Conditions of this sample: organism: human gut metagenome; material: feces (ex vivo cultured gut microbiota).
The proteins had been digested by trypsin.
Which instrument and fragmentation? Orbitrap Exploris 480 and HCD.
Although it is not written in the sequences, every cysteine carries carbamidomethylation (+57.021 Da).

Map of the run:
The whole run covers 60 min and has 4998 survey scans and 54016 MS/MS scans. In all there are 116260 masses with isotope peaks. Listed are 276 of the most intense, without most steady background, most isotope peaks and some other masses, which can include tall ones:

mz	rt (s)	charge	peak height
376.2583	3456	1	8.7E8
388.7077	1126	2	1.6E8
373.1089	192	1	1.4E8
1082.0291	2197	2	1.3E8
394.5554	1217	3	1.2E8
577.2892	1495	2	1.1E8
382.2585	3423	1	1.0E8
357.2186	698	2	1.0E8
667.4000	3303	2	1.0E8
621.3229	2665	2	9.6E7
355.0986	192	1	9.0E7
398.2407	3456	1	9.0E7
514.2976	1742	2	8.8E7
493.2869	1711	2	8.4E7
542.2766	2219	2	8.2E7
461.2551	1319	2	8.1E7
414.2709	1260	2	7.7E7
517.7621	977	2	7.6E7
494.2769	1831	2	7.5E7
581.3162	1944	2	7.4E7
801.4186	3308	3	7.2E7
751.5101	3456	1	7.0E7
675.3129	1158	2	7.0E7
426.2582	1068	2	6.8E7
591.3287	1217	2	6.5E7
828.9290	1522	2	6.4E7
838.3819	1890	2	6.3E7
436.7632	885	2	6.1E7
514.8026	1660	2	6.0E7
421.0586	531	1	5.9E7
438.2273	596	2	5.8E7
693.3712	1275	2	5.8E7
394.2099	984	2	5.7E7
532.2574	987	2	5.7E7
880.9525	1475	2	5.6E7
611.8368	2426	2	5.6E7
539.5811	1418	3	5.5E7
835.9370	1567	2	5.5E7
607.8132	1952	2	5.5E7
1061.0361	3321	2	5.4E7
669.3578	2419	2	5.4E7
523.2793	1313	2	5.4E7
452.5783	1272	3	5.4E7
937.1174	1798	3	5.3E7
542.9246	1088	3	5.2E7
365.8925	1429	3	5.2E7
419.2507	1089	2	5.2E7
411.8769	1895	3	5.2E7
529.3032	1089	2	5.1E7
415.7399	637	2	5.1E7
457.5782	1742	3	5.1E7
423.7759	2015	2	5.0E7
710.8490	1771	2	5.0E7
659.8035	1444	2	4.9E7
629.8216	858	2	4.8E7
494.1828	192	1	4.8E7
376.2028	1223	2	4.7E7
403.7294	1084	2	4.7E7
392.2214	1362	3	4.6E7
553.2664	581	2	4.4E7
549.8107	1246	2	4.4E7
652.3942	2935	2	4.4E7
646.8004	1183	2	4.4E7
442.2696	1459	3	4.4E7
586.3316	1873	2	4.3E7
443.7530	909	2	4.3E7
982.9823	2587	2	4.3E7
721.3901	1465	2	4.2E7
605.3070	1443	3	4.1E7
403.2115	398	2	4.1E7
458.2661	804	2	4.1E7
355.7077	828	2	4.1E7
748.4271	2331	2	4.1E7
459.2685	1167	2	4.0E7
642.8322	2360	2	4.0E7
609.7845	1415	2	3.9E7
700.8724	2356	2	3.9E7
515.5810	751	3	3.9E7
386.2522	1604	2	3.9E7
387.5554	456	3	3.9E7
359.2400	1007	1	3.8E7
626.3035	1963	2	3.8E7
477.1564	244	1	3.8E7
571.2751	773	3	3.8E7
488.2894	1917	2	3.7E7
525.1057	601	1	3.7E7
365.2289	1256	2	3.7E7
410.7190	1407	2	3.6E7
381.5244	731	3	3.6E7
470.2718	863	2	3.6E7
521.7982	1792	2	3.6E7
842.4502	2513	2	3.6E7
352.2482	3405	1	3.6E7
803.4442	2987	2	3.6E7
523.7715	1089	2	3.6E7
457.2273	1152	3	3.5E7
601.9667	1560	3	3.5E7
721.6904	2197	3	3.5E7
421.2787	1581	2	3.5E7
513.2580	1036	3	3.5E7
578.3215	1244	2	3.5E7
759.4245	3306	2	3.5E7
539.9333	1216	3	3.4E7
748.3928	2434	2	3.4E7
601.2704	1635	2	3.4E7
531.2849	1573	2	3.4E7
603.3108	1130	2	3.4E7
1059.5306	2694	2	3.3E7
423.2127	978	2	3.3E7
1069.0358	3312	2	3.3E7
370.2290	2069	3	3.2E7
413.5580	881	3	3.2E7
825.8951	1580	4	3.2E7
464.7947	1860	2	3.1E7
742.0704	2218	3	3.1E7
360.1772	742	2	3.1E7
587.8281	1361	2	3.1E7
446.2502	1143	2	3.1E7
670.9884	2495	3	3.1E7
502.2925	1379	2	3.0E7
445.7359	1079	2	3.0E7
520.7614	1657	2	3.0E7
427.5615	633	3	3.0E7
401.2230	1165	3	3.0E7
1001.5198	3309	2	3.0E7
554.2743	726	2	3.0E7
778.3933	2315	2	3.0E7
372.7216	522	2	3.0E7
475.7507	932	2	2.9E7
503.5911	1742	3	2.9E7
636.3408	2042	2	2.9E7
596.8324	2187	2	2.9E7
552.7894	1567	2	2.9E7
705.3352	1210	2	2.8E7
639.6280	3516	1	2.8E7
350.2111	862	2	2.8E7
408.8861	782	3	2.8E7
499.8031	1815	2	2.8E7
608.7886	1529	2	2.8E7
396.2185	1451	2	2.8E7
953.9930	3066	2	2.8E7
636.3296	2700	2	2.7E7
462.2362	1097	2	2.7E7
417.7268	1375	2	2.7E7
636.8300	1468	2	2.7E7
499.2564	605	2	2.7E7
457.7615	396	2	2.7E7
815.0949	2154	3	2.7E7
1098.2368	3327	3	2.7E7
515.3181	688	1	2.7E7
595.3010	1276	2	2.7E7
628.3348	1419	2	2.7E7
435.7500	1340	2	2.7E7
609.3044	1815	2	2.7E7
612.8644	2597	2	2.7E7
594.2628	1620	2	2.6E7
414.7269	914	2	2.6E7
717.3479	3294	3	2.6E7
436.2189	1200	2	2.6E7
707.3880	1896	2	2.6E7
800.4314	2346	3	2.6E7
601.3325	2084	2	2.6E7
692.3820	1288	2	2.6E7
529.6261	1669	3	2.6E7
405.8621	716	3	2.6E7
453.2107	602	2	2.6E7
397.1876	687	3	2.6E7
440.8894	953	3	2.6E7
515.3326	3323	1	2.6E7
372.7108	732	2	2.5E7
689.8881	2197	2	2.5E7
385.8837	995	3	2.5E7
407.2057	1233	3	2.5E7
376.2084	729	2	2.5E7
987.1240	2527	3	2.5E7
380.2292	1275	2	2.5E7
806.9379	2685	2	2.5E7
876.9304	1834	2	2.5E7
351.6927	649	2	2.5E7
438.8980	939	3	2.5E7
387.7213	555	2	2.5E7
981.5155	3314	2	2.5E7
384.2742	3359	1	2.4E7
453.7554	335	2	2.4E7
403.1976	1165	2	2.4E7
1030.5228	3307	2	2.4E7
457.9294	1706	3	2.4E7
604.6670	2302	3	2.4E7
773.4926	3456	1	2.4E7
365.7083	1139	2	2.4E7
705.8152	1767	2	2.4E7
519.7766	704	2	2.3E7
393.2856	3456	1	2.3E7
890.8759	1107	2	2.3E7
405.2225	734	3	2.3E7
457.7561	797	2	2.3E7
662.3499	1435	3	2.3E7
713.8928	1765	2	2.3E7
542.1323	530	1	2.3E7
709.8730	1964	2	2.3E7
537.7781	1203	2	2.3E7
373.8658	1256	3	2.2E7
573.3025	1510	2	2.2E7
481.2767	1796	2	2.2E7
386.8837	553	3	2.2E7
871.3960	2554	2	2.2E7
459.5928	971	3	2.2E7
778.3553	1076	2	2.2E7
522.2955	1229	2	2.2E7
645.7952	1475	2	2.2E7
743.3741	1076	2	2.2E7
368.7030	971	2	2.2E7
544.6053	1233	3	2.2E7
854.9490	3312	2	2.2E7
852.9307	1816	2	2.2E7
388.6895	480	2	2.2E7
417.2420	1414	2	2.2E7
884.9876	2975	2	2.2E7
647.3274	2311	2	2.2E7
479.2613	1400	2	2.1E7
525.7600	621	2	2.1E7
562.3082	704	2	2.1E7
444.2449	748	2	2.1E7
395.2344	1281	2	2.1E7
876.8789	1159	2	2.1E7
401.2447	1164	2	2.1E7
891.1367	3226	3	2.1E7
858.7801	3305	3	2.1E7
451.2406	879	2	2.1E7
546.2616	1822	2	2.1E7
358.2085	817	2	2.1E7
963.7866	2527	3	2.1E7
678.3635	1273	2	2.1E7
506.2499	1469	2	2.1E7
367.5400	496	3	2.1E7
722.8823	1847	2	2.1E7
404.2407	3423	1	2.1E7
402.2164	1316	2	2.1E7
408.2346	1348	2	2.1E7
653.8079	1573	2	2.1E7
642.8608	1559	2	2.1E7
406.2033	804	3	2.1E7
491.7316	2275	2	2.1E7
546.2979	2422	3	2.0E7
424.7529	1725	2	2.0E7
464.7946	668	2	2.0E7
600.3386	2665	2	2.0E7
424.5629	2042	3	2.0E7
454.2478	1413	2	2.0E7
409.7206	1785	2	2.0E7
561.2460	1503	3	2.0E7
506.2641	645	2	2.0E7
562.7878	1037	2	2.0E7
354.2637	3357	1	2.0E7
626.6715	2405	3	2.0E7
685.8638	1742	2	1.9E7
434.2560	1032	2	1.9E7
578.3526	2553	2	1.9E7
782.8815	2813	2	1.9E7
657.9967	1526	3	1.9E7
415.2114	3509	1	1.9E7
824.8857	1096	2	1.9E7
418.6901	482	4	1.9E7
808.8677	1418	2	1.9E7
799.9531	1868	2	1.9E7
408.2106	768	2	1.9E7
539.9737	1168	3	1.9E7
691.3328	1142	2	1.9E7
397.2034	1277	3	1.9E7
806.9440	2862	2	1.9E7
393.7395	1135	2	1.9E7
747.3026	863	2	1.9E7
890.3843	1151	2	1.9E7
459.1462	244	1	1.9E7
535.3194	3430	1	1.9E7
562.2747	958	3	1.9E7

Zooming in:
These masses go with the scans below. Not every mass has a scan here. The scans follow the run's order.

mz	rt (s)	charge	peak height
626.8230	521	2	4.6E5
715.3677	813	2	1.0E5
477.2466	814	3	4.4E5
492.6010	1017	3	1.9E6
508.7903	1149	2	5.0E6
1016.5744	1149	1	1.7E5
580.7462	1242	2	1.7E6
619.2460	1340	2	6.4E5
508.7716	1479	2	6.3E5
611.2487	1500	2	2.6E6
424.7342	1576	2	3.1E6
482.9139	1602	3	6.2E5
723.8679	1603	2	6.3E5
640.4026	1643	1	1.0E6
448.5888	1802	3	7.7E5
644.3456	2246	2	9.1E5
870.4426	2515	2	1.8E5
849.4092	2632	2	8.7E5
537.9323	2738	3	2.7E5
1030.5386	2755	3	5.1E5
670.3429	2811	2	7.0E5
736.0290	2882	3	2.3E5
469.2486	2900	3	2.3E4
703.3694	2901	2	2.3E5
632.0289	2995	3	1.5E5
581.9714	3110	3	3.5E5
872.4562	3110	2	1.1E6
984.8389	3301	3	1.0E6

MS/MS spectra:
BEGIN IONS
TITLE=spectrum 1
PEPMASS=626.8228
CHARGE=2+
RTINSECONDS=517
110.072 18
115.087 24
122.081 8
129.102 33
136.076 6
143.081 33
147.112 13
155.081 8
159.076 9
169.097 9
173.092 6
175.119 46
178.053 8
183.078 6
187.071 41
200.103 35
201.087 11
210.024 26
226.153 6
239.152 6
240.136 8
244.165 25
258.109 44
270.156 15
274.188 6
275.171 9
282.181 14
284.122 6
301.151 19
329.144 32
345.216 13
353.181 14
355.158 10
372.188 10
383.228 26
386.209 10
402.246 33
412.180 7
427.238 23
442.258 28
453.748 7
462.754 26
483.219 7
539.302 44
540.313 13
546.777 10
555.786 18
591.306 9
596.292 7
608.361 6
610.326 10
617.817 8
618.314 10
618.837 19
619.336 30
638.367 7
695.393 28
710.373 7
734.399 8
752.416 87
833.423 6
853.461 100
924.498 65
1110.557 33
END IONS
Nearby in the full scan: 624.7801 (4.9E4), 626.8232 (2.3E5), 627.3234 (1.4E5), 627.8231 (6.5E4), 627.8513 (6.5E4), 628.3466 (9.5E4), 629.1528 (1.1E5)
Interpretation: AAGEATGGVHGAVR
Match probability: 99%
Explained peaks: H immonium 110.072, a2 115.087, b2 143.081, int AT-H2O 155.081, int TG 159.076, int AT 173.092, y1 175.119, int EA-H2O 183.078, int GE 187.071, b3 200.103, int EA 201.087, int AGE 258.109, y2 274.188, a4 301.151, b4 329.144, y4 402.246, y9^2+ 427.238, y10-H2O^2+ 453.748, y10^2+ 462.754, b6-H2O 483.219, y5 539.302, y12-H2O^2+ 546.777, y12^2+ 555.786, y13^2+ 591.306, precursor-H2O^2+ 617.817, precursor-NH3^2+ 618.314, y6 638.367, y7 695.393, y8 752.416, y9 853.461, y10 924.498, y12 1110.557

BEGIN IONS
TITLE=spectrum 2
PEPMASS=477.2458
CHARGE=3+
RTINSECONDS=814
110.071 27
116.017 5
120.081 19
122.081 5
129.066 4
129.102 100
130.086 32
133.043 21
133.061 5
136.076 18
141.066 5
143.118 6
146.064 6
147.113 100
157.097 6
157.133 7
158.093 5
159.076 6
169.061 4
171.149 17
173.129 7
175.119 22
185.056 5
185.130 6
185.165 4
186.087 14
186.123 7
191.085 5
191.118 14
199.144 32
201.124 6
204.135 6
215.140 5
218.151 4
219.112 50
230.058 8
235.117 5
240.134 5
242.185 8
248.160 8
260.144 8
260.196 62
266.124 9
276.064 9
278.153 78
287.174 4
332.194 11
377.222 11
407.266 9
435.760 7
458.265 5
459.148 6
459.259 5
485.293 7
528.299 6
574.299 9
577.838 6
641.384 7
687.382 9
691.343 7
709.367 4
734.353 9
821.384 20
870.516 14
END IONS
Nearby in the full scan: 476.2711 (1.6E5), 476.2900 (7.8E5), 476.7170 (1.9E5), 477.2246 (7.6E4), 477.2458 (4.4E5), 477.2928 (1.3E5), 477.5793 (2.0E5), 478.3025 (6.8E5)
Interpretation: CDANVSVRPVGQK
Match probability: 90%
Explained peaks: y1-H2O 129.102, y1-NH3 130.086, a1 133.043, y1 147.113, b2 276.064, y3 332.194, y8^2+ 435.760, y9^2+ 485.293, y11^2+ 577.838, y8 870.516

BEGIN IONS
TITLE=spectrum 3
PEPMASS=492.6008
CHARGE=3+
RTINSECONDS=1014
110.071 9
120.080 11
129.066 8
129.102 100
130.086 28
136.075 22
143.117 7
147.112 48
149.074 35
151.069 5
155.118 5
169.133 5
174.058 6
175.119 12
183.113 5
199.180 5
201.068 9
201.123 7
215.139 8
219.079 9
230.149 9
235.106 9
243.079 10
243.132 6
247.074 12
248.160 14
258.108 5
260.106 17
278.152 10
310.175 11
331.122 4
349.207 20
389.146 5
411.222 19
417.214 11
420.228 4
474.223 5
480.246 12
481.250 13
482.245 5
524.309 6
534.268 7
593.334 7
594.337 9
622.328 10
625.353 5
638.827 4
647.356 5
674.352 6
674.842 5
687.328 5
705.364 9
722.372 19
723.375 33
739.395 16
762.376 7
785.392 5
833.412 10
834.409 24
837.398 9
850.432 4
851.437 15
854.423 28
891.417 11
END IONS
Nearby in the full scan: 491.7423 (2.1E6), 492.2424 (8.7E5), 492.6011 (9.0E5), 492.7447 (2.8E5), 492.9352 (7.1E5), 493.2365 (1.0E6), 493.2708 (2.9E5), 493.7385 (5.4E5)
Interpretation: KAGVTKEDINAAMK
Match probability: 99%
Explained peaks: b3-H2O^2+ 120.080, y1-H2O 129.102, y1-NH3 130.086, y1 147.112, b2-NH3 183.113, y2 278.152, y4 420.228, y5 534.268, y12^2+ 638.827, y6 647.356, y13^2+ 674.352, y7 762.376, y8 891.417

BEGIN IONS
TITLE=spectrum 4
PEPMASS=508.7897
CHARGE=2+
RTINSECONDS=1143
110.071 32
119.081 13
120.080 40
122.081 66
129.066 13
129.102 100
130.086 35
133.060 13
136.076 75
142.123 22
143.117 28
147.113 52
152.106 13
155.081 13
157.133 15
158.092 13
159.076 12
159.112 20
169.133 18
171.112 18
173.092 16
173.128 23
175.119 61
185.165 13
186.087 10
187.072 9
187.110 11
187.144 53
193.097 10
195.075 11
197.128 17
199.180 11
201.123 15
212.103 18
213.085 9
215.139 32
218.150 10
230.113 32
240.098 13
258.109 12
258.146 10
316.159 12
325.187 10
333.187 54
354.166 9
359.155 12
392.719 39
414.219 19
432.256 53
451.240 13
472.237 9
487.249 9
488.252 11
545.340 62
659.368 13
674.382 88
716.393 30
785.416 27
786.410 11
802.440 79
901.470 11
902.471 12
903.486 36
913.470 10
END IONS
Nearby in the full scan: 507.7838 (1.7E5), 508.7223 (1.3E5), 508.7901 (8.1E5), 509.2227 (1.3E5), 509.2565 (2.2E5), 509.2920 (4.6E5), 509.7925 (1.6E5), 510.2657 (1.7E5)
Interpretation: LTQELVSAR
Match probability: 99%
Explained peaks: y1-NH3 158.092, y1 175.119, a2 187.144, b2-H2O 197.128, b2 215.139, int VSA 258.146, y3-NH3 316.159, b3-H2O 325.187, y3 333.187, int TQE 359.155, y7-H2O^2+ 392.719, y4 432.256, b4 472.237, y5 545.340, y6 674.382, y7-NH3 785.416, y7 802.440, y8 903.486

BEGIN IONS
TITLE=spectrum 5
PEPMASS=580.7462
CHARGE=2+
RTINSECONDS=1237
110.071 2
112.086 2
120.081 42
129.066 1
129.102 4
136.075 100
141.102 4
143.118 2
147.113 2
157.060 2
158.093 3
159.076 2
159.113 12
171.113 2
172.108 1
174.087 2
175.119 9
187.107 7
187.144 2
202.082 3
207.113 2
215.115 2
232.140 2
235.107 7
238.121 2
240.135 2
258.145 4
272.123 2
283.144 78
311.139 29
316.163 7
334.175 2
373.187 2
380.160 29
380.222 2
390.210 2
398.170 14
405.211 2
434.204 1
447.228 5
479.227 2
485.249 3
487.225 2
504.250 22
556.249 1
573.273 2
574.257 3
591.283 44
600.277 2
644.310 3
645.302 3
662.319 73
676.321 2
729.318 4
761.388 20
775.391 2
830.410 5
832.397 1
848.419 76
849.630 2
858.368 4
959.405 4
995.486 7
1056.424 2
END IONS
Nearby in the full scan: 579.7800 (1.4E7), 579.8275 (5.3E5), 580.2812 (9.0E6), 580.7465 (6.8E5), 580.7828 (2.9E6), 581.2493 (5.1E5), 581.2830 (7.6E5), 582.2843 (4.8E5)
Interpretation: NSTEEDFYR
Match probability: 99%
Explained peaks: R-NH3 immonium 112.086, F immonium 120.081, Y immonium 136.075, y1-NH3 158.093, a2 174.087, y1 175.119, b2 202.082, y3 485.249, y4 600.277, y5 729.318, y6 858.368, y7 959.405
Likely interfering peptide: YFSVASGGGTGR, charge 2, m/z 579.78; its peaks: y2 232.140, b2 311.139, y4 390.210, b3 398.170, y5 447.228, y6 504.250, y7 591.283, y8 662.319, y9 761.388, y10 848.419, y11 995.486

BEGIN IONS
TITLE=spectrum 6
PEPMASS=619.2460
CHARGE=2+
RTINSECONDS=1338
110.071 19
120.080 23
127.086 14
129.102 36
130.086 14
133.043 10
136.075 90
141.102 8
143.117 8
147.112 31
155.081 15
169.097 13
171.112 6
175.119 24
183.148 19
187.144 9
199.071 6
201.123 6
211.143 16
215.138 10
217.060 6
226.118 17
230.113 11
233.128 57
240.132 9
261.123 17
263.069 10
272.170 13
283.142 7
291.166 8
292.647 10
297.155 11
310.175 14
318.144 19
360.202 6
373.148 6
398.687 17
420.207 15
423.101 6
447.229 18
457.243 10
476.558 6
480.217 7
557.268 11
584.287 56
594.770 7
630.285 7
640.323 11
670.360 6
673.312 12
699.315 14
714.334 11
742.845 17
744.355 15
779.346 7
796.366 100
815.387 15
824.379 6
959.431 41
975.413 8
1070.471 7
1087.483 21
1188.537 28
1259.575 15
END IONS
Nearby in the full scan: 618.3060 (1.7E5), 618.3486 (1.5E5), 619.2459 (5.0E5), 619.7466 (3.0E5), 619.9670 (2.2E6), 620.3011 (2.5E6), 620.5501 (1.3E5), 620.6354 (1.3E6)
Interpretation: M[+15.9949]DCAASEFYK
Match probability: 99%
Explained peaks: F immonium 120.080, y1-H2O 129.102, y1-NH3 130.086, C(cam) immonium 133.043, Y immonium 136.075, y1 147.112, b2-CH4SO 199.071, int AAS 230.113, b2 263.069, y2 310.175, b3 423.101, y3 457.243, y5 673.312, y6 744.355, y7 815.387, y8 975.413

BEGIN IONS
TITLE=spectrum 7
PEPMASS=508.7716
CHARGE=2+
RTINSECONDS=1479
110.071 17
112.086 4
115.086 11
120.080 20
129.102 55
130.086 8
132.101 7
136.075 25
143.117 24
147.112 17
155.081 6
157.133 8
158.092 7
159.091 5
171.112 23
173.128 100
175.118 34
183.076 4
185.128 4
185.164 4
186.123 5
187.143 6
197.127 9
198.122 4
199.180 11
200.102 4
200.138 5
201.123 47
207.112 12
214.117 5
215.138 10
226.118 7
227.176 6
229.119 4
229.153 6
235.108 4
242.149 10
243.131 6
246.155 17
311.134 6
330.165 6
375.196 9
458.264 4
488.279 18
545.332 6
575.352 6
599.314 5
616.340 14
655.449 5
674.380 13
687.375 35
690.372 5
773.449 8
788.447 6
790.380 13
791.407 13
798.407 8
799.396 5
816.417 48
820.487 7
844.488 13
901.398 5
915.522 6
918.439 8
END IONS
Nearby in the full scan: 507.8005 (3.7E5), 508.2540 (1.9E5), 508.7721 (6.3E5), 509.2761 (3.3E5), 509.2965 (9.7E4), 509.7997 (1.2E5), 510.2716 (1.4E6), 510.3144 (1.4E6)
Interpretation: SLEAQLEAR
Match probability: 99%
Explained peaks: R-NH3 immonium 112.086, y1-NH3 158.092, a2 173.128, y1 175.118, int AQ 200.102, b2 201.123, int LE-CO 215.138, int QL 242.149, int LE 243.131, y2 246.155, b3 330.165, y3 375.196, y4 488.279, y5-NH3 599.314, y5 616.340, y6 687.375, y7-H2O 798.407, y7-NH3 799.396, y7 816.417

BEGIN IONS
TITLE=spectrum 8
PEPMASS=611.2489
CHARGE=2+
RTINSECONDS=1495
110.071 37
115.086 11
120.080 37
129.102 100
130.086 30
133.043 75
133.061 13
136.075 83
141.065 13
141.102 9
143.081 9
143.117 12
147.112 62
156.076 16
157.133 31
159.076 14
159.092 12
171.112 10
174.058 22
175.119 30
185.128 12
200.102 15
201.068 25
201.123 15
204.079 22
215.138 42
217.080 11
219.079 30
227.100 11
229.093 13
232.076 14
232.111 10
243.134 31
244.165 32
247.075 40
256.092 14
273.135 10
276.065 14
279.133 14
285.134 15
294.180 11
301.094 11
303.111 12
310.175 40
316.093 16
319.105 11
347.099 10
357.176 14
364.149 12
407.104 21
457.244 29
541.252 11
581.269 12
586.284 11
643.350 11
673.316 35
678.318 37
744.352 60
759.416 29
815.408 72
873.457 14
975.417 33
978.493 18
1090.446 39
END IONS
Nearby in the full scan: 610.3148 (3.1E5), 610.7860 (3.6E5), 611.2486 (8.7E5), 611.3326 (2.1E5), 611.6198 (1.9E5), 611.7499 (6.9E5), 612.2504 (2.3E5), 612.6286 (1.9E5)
Against scan 6, this peptide measures about 15.99 Da lighter. The peaks in common include scan 6's y1, y2, y3, y5, y6 and y8. Moved by the same mass: scan 6's b2 to 247.075, b3 to 407.104.
Interpretation: MDCAASEFYK
Match probability: 99%
Explained peaks: F immonium 120.080, y1-H2O 129.102, y1-NH3 130.086, C(cam) immonium 133.043, Y immonium 136.075, y1 147.112, a2 219.079, b2 247.075, int CAA 303.111, y2 310.175, int DCA 347.099, int SEF 364.149, b3 407.104, y3 457.244, y4 586.284, y5 673.316, y6 744.352, y8 975.417, y9 1090.446

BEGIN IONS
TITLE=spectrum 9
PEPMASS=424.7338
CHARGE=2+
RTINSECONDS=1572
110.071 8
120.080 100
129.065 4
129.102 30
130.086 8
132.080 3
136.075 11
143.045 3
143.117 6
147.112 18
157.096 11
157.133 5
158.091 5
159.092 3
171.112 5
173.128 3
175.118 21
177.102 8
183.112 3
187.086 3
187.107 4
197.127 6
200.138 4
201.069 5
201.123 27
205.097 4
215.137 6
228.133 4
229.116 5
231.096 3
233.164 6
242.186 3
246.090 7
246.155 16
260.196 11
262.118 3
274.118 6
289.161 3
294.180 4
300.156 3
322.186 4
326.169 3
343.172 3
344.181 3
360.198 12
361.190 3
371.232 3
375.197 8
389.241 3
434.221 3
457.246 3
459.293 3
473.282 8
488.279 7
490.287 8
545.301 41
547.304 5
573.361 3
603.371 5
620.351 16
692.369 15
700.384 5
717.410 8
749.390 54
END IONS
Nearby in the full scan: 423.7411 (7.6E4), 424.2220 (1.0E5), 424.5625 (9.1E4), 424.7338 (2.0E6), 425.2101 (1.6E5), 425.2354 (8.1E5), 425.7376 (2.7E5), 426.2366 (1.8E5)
Interpretation: VGFGLEAR
Match probability: 99%
Explained peaks: F immonium 120.080, a2 129.102, int GL-CO 143.117, b2 157.096, y1-NH3 158.091, int GL 171.112, y1 175.118, int GF-CO 177.102, int GF 205.097, y2 246.155, int GFG 262.118, int GLE 300.156, b4-H2O 343.172, y3 375.197, y4 488.279, y5 545.301, y6 692.369, y7 749.390

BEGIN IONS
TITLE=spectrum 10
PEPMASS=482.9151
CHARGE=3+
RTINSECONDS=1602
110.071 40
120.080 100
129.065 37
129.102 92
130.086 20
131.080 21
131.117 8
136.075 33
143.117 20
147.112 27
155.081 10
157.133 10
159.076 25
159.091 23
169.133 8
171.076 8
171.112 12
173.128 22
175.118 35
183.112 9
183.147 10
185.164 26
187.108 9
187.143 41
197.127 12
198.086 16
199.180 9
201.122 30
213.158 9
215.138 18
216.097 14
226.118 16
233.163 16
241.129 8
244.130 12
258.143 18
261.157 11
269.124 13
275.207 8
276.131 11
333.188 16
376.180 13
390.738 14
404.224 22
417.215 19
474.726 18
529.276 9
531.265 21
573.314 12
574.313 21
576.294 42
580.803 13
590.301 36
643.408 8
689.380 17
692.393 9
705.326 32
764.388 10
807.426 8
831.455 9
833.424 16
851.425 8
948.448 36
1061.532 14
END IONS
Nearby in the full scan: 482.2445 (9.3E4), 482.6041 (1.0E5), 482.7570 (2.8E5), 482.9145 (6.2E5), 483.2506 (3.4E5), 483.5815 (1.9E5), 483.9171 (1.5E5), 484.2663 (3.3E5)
Interpretation: GASAVIDKDWASAR
Match probability: 99%
Explained peaks: b2 129.065, W immonium 159.091, y1 175.118, b3-H2O 198.086, b3 216.097, int SAV 258.143, b4-H2O 269.124, y3 333.188, y4 404.224, y7^2+ 417.215, y8^2+ 474.726, y9^2+ 531.265, y10^2+ 580.803, y5 590.301, y6 705.326, y7 833.424, y8 948.448, y9 1061.532

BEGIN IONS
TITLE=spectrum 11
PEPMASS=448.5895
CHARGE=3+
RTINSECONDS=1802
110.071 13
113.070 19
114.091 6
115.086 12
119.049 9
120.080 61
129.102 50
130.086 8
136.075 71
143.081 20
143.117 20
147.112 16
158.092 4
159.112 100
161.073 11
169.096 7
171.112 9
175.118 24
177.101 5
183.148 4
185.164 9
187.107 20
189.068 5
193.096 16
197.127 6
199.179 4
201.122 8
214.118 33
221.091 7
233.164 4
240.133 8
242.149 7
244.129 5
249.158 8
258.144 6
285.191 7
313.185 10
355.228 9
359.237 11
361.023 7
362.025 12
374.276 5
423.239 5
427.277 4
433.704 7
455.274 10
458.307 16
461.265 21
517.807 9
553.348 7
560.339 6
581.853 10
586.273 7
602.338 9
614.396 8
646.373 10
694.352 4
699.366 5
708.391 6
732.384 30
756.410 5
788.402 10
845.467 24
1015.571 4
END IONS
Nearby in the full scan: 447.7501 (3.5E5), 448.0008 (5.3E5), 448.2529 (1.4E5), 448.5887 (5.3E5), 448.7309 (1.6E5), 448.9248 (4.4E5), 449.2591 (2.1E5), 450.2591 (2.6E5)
Interpretation: SVAAAVLGDADKVK
Match probability: 99%
Explained peaks: y1-H2O 129.102, y1-NH3 130.086, y1 147.112, a2 159.112, b2-H2O 169.096, b2 187.107, int AAA 214.118, b3-H2O 240.133, int VAA 242.149, b3 258.144, int VAAA 313.185, y3 374.276, y8^2+ 423.239, y5 560.339, y7 732.384, y8 845.467, y10 1015.571

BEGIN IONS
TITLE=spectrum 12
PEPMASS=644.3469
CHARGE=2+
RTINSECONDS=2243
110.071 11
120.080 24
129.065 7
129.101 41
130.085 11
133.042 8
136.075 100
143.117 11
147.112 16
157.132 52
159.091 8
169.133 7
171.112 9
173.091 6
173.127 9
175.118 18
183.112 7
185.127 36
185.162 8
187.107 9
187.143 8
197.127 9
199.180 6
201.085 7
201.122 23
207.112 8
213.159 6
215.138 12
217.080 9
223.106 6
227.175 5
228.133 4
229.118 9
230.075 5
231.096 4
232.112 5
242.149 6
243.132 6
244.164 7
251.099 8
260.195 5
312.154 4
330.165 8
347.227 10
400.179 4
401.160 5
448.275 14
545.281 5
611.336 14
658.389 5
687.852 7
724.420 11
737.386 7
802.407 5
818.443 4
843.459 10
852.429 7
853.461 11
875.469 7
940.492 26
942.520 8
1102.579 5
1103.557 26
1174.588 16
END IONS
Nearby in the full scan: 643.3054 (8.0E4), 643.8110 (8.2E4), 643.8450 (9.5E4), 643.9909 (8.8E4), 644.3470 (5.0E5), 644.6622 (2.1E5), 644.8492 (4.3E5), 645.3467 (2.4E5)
Interpretation: IAYSELYTSLK
Match probability: 99%
Explained peaks: y1-H2O 129.101, y1-NH3 130.085, Y immonium 136.075, y1 147.112, a2 157.132, int SL-CO 173.127, int SL-H2O 183.112, b2 185.127, int SL 201.122, int EL-CO 215.138, int SE 217.080, int YS-CO 223.106, int EL 243.132, int YS 251.099, y2 260.195, int SEL-H2O 312.154, int SEL 330.165, y3 347.227, y4 448.275, y5 611.336, y6 724.420, y7 853.461, y8 940.492, y9 1103.557, y10 1174.588

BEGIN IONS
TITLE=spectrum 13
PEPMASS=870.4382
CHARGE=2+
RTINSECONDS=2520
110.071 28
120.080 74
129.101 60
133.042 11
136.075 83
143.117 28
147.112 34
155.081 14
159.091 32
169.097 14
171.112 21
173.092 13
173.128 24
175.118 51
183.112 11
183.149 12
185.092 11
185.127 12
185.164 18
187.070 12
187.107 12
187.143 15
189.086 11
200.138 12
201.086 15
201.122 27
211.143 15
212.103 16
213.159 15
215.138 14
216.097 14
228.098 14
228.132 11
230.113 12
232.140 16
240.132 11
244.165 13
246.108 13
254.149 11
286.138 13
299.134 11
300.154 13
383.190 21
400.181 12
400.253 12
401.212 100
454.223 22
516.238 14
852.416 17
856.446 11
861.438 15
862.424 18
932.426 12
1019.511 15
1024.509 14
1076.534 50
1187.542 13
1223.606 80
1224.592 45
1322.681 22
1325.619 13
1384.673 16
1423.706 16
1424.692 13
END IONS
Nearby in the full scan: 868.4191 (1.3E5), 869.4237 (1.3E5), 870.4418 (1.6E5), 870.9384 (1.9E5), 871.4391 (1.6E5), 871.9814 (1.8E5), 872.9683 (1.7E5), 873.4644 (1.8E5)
Interpretation: TSGATVFGYQVLDPER
Match probability: 99%
Explained peaks: F immonium 120.080, Y immonium 136.075, int AT-H2O 155.081, int AT 173.092, int TV-CO 173.128, y1 175.118, int TV-H2O 183.112, int VL-CO 185.164, b2 189.086, int QV-CO 200.138, int TV 201.122, int GAT-H2O 212.103, int VL 213.159, int SGA 216.097, b3-H2O 228.098, int QV 228.132, int GAT 230.113, b3 246.108, b4-H2O 299.134, b5-H2O 400.181, y3 401.212, y4 516.238, y7 856.446, y8 1019.511, y9 1076.534, y10 1223.606, y11 1322.681, y12 1423.706

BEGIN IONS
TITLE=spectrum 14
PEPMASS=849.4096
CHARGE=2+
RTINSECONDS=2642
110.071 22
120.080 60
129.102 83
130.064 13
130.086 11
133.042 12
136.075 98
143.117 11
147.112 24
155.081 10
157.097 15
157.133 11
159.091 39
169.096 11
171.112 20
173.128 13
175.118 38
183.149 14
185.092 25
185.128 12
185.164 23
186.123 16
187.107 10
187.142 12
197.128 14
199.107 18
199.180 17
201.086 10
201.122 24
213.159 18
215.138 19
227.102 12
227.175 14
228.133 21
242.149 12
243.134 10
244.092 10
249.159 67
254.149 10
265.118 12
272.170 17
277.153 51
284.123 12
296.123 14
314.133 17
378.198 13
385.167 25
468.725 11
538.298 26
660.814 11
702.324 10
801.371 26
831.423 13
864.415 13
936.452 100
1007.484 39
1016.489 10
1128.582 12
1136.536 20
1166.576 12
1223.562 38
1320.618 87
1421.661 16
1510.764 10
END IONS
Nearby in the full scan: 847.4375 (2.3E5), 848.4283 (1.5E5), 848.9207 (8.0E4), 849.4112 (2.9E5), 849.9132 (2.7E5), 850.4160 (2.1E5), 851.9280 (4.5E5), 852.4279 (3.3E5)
Interpretation: LYTPSEAPWDLYSR
Match probability: 99%
Explained peaks: Y immonium 136.075, int PS-CO 157.097, W immonium 159.091, int AP 169.096, int TP-CO 171.112, y1 175.118, int PS 185.092, int TP 199.107, int EA 201.086, a2 249.159, int YT 265.118, b2 277.153, int PSE-H2O 296.123, int PSE 314.133, b3 378.198, int PSEA 385.167, y7^2+ 468.725, y4 538.298, y11^2+ 660.814, y12-H2O^2+ 702.324, y7 936.452, y8 1007.484, y9 1136.536, y10 1223.562, y11 1320.618, y12 1421.661

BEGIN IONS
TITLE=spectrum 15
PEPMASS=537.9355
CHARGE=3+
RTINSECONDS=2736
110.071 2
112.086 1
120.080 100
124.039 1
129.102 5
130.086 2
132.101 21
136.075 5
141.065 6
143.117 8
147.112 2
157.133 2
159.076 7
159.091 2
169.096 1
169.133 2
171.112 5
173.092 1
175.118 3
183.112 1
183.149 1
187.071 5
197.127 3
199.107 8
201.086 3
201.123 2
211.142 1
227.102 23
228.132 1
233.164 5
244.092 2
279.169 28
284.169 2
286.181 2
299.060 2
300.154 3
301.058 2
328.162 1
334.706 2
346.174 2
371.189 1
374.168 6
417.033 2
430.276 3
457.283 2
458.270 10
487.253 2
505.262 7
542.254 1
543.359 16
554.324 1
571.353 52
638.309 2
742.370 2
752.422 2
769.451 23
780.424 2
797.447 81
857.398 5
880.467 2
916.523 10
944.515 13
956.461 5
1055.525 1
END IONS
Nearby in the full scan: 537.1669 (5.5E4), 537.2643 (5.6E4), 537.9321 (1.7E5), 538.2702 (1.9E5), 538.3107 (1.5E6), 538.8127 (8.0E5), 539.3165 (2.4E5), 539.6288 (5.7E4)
Interpretation: GEGIEAVVDSIEEHK
Match probability: 90%
Explained peaks: H immonium 110.071, y1-H2O 129.102, y1-NH3 130.086, y1 147.112, a2 159.076, b2 187.071, b3 244.092, y2 284.169, y4 542.254, b7-H2O 638.309, y6 742.370, y7 857.398, y8 956.461, y9 1055.525

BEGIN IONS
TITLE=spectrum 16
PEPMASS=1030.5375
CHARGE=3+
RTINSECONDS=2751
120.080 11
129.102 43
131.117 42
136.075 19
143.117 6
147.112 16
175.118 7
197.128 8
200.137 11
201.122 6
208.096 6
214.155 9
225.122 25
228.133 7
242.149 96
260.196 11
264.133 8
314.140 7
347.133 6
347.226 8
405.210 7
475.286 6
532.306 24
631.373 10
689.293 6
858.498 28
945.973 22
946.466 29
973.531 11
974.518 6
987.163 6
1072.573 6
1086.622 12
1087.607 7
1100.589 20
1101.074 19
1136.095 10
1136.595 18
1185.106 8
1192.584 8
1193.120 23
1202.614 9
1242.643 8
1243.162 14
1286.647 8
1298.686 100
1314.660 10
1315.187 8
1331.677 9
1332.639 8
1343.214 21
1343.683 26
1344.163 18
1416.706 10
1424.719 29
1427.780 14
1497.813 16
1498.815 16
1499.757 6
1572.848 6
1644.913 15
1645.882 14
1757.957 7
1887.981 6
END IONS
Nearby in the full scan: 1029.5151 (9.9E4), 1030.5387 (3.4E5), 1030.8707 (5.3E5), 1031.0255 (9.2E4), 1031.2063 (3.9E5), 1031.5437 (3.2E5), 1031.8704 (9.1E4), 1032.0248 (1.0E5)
Interpretation: IQYGGSVNAGNAAELFAKPDIDGGLVGGASLK
Match probability: 99%
Explained peaks: F immonium 120.080, y1-H2O 129.102, Y immonium 136.075, y1 147.112, int AK 200.137, y4-NH3^2+ 201.122, a2 214.155, b2-NH3 225.122, int GGL 228.133, b2 242.149, y2 260.196, y3 347.226, b3 405.210, y5 475.286, y6 532.306, y7 631.373, y10 858.498, y11 973.531, y12 1086.622, y23^2+ 1100.589, y24^2+ 1136.095, y24^2+ isotope 1136.595, y25^2+ 1193.120, y26^2+ 1242.643, y14 1298.686, y28^2+ 1314.660, y30^2+ 1424.719, y16 1497.813, y16 isotope 1498.815, y18 1757.957

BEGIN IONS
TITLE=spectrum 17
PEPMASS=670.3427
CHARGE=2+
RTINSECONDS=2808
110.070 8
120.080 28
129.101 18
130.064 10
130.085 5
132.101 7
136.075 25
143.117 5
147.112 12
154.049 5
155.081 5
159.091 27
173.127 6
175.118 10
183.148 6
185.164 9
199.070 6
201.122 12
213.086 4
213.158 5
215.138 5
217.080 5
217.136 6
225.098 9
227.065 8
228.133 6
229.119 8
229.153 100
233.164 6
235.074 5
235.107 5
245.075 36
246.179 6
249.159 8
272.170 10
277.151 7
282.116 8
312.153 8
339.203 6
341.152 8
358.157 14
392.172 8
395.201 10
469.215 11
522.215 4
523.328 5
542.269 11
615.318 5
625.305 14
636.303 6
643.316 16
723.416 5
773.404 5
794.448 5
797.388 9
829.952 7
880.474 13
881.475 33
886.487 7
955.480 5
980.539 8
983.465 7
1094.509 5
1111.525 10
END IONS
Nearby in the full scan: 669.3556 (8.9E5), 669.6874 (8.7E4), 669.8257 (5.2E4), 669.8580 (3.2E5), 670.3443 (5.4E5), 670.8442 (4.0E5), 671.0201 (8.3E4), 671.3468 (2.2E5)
Interpretation: SHGLFTPGWQPL
Match probability: 99%
Explained peaks: H immonium 110.070, F immonium 120.080, y1 132.101, W immonium 159.091, b2 225.098, y2 229.153, b3 282.116, y3-H2O 339.203, b4 395.201, int PGWQ 469.215, b5 542.269, a6 615.318, b6-H2O 625.305, b6 643.316, b8 797.388, b9 983.465, b10 1111.525

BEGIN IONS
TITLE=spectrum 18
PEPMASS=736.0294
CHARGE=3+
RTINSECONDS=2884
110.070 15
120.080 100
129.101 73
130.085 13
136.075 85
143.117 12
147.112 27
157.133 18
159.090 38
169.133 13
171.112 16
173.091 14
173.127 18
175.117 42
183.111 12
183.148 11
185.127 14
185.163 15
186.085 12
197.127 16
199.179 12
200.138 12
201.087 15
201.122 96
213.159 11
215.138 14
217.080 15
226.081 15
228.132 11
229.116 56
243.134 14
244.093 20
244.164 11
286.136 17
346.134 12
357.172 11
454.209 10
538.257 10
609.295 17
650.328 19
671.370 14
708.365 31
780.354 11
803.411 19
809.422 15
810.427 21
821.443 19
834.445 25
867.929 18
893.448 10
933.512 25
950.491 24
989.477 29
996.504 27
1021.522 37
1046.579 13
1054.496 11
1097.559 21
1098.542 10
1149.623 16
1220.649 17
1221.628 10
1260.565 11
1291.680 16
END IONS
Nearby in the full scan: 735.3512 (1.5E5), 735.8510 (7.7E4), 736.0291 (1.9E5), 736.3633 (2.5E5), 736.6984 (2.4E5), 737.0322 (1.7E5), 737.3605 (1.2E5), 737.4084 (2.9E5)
Interpretation: VEGWENAEAAKAEIVASFER
Match probability: 99%
Explained peaks: F immonium 120.080, int VA-CO 143.117, W immonium 159.090, int VA 171.112, int AE-CO 173.091, y1 175.117, int IV-CO 185.163, int NA 186.085, int AK 200.138, int AE 201.087, a2 201.122, int IV 213.159, int EI-CO 215.138, int EN-H2O 226.081, b2 229.116, int EI 243.134, int EN 244.093, b3 286.136, b4-H2O 454.209, y4 538.257, y5 609.295, y6 708.365, y15^2+ 803.411, y7 821.443, y16^2+ 867.929, y8 950.491, y18^2+ 989.477, y9 1021.522, y10 1149.623, y11 1220.649, y12 1291.680

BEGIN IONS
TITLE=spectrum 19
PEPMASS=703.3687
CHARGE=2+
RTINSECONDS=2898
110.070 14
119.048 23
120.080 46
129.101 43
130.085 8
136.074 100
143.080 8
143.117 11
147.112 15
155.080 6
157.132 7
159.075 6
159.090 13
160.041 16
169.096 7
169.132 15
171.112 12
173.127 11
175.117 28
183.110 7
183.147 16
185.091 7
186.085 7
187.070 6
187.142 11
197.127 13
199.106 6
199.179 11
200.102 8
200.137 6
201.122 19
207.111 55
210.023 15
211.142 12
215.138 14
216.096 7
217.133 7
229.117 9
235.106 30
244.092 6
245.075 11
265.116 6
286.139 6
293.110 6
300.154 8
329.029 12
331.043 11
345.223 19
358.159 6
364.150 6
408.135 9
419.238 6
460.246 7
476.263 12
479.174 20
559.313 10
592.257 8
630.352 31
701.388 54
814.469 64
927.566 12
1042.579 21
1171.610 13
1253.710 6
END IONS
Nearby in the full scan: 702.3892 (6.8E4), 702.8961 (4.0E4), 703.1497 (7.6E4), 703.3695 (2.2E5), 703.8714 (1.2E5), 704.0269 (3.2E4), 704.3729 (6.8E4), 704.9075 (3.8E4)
Interpretation: AYEDILAAVDAVR
Match probability: 99%
Explained peaks: Y immonium 136.074, int AA 143.080, int AV-CO 143.117, int DA-CO 159.075, int AV 171.112, y1 175.117, int DA 187.070, int DI-CO 201.122, a2 207.111, int DI 229.117, b2 235.106, int ED 245.075, int YE-CO 265.116, int AVD 286.139, int YE 293.110, y3 345.223, int EDI 358.159, b3 364.150, int YED 408.135, y4 460.246, b4 479.174, y5 559.313, b5 592.257, y6 630.352, y7 701.388, y8 814.469, y9 927.566, y10 1042.579, y11 1171.610

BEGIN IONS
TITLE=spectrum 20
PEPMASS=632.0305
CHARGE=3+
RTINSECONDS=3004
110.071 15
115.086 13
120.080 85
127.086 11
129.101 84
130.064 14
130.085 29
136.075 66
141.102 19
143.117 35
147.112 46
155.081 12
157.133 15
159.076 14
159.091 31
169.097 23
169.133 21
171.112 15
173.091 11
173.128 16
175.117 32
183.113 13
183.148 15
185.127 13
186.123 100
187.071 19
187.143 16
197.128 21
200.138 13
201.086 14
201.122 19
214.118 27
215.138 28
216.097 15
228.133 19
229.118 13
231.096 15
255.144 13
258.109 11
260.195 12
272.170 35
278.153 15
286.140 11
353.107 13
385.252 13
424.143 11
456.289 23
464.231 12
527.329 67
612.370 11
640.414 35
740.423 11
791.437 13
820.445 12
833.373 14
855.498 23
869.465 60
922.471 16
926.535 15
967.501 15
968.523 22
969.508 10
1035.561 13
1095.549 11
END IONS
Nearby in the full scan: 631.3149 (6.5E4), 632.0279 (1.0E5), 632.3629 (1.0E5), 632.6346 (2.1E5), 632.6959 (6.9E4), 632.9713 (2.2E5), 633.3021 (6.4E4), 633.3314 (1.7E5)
Interpretation: KLAEAVAGEVASQLAALPR
Match probability: 99%
Explained peaks: y1 175.117, int VAG 228.133, y2-NH3 255.144, int AGE 258.109, y2 272.170, y3 385.252, y4 456.289, y5 527.329, b6 612.370, y6 640.414, b8 740.423, y8 855.498, b9 869.465, y9 926.535

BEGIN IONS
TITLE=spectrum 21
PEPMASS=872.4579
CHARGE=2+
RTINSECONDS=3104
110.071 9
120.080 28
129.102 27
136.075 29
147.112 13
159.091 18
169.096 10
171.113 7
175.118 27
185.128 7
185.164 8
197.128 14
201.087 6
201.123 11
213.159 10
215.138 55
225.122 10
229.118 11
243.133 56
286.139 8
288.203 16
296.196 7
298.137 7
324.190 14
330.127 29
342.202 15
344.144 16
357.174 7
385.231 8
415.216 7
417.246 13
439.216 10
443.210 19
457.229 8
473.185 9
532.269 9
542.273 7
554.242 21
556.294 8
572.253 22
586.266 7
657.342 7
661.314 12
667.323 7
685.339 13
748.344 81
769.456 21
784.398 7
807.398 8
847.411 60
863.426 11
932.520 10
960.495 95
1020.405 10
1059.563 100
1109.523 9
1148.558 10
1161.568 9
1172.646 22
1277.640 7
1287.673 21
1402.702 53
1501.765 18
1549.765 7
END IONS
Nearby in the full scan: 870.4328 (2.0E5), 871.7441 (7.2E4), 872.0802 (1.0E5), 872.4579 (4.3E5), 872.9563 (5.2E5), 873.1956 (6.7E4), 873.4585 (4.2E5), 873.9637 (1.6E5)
Interpretation: ELVDDIVLVSEDEIR
Match probability: 99%
Explained peaks: y1 175.118, int LV-CO 185.164, int DI-CO 201.123, int LV 213.159, a2 215.138, b2-H2O 225.122, int DI 229.118, b2 243.133, y2 288.203, b3-H2O 324.190, int VDD 330.127, b3 342.202, int DDI 344.144, y3 417.246, b4-H2O 439.216, int LVDD 443.210, b4 457.229, y4 532.269, b5-H2O 554.242, b5 572.253, a6 657.342, y5 661.314, b6-H2O 667.323, b6 685.339, y6 748.344, b7 784.398, y7 847.411, y8 960.495, y9 1059.563, y10 1172.646, y11 1287.673, y12 1402.702, y13 1501.765

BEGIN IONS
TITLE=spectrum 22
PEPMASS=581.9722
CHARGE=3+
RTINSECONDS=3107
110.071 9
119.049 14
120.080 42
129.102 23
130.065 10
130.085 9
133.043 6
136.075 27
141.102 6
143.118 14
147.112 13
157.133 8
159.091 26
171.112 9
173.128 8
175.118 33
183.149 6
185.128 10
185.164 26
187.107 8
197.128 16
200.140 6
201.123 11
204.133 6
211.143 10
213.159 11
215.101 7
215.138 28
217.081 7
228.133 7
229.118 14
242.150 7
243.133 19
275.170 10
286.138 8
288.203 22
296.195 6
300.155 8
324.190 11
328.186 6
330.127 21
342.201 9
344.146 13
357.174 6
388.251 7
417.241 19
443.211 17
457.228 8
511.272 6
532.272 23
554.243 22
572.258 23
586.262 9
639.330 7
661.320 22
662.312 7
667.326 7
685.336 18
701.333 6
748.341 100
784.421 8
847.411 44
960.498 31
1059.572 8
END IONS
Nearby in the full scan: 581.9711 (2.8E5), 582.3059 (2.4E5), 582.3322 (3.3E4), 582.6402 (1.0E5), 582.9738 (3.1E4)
The same neutral mass as scan 21, in a different charge state and at about the same time. The peaks in common include scan 21's y2, y3, y4, y5, y6, y7, y8 and y9.
Interpretation: ELVDDIVLVSEDEIR
Match probability: 99%
Explained peaks: y1 175.118, int LV-CO 185.164, int VS 187.107, int DI-CO 201.123, int LV 213.159, int VD 215.101, a2 215.138, int SE 217.081, int DI 229.118, b2 243.133, y2 288.203, b3-H2O 324.190, int LVD 328.186, int VDD 330.127, b3 342.201, int DDI 344.146, y3 417.241, int LVDD 443.211, b4 457.228, y4 532.272, b5-H2O 554.243, b5 572.258, y5 661.320, b6-H2O 667.326, b6 685.336, y6 748.341, b7 784.421, y7 847.411, y8 960.498, y9 1059.572

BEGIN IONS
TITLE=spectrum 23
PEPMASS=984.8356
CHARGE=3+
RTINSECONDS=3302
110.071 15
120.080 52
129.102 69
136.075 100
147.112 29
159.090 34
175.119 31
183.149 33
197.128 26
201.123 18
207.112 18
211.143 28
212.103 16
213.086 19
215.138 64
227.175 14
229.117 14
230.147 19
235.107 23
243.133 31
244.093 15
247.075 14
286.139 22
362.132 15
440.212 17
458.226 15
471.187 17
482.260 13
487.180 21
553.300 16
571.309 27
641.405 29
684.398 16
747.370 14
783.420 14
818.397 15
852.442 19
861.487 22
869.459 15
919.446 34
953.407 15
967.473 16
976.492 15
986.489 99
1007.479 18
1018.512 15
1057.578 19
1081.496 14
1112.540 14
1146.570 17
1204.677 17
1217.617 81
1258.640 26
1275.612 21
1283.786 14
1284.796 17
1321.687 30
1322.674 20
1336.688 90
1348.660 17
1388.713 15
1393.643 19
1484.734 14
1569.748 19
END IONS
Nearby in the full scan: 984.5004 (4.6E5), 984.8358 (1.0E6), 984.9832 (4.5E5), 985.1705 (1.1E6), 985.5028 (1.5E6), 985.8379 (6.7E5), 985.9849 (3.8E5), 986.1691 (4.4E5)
Interpretation: YAEQAPIAMHELIYPLMQGYDSVALK with an M+1 precursor
Match probability: 40%
Also possible: VADKAEALANPDVQAAIEQVTAELGDTGR, probability 30%
Explained peaks, assuming the first: H immonium 110.071, y1-H2O 129.102, Y immonium 136.075, y1 147.112, a2 207.112, b2 235.107, y8 852.442, b17^2+ 986.489, b10 1112.540, y20^2+ 1146.570, y12 1321.687, y13 1484.734

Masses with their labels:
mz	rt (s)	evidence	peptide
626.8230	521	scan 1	AAGEATGGVHGAVR
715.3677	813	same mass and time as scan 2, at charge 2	CDANVSVRPVGQK
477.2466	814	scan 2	CDANVSVRPVGQK
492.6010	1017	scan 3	KAGVTKEDINAAMK
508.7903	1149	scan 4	LTQELVSAR
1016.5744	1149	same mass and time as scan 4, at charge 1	LTQELVSAR
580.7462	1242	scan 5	NSTEEDFYR
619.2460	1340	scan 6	M[+15.9949]DCAASEFYK
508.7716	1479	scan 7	SLEAQLEAR
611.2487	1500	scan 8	MDCAASEFYK
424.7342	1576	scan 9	VGFGLEAR
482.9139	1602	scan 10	GASAVIDKDWASAR
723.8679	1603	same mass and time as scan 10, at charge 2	GASAVIDKDWASAR
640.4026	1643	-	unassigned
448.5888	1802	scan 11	SVAAAVLGDADKVK
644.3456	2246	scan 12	IAYSELYTSLK
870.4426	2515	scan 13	TSGATVFGYQVLDPER
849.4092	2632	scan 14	LYTPSEAPWDLYSR
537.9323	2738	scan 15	GEGIEAVVDSIEEHK
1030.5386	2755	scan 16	IQYGGSVNAGNAAELFAKPDIDGGLVGGASLK
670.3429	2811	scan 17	SHGLFTPGWQPL
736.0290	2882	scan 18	VEGWENAEAAKAEIVASFER
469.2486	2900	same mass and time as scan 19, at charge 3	AYEDILAAVDAVR
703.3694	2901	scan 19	AYEDILAAVDAVR
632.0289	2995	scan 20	KLAEAVAGEVASQLAALPR
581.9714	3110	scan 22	ELVDDIVLVSEDEIR
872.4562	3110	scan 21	ELVDDIVLVSEDEIR
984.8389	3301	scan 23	YAEQAPIAMHELIYPLMQGYDSVALK with an M+1 precursor (only a guess)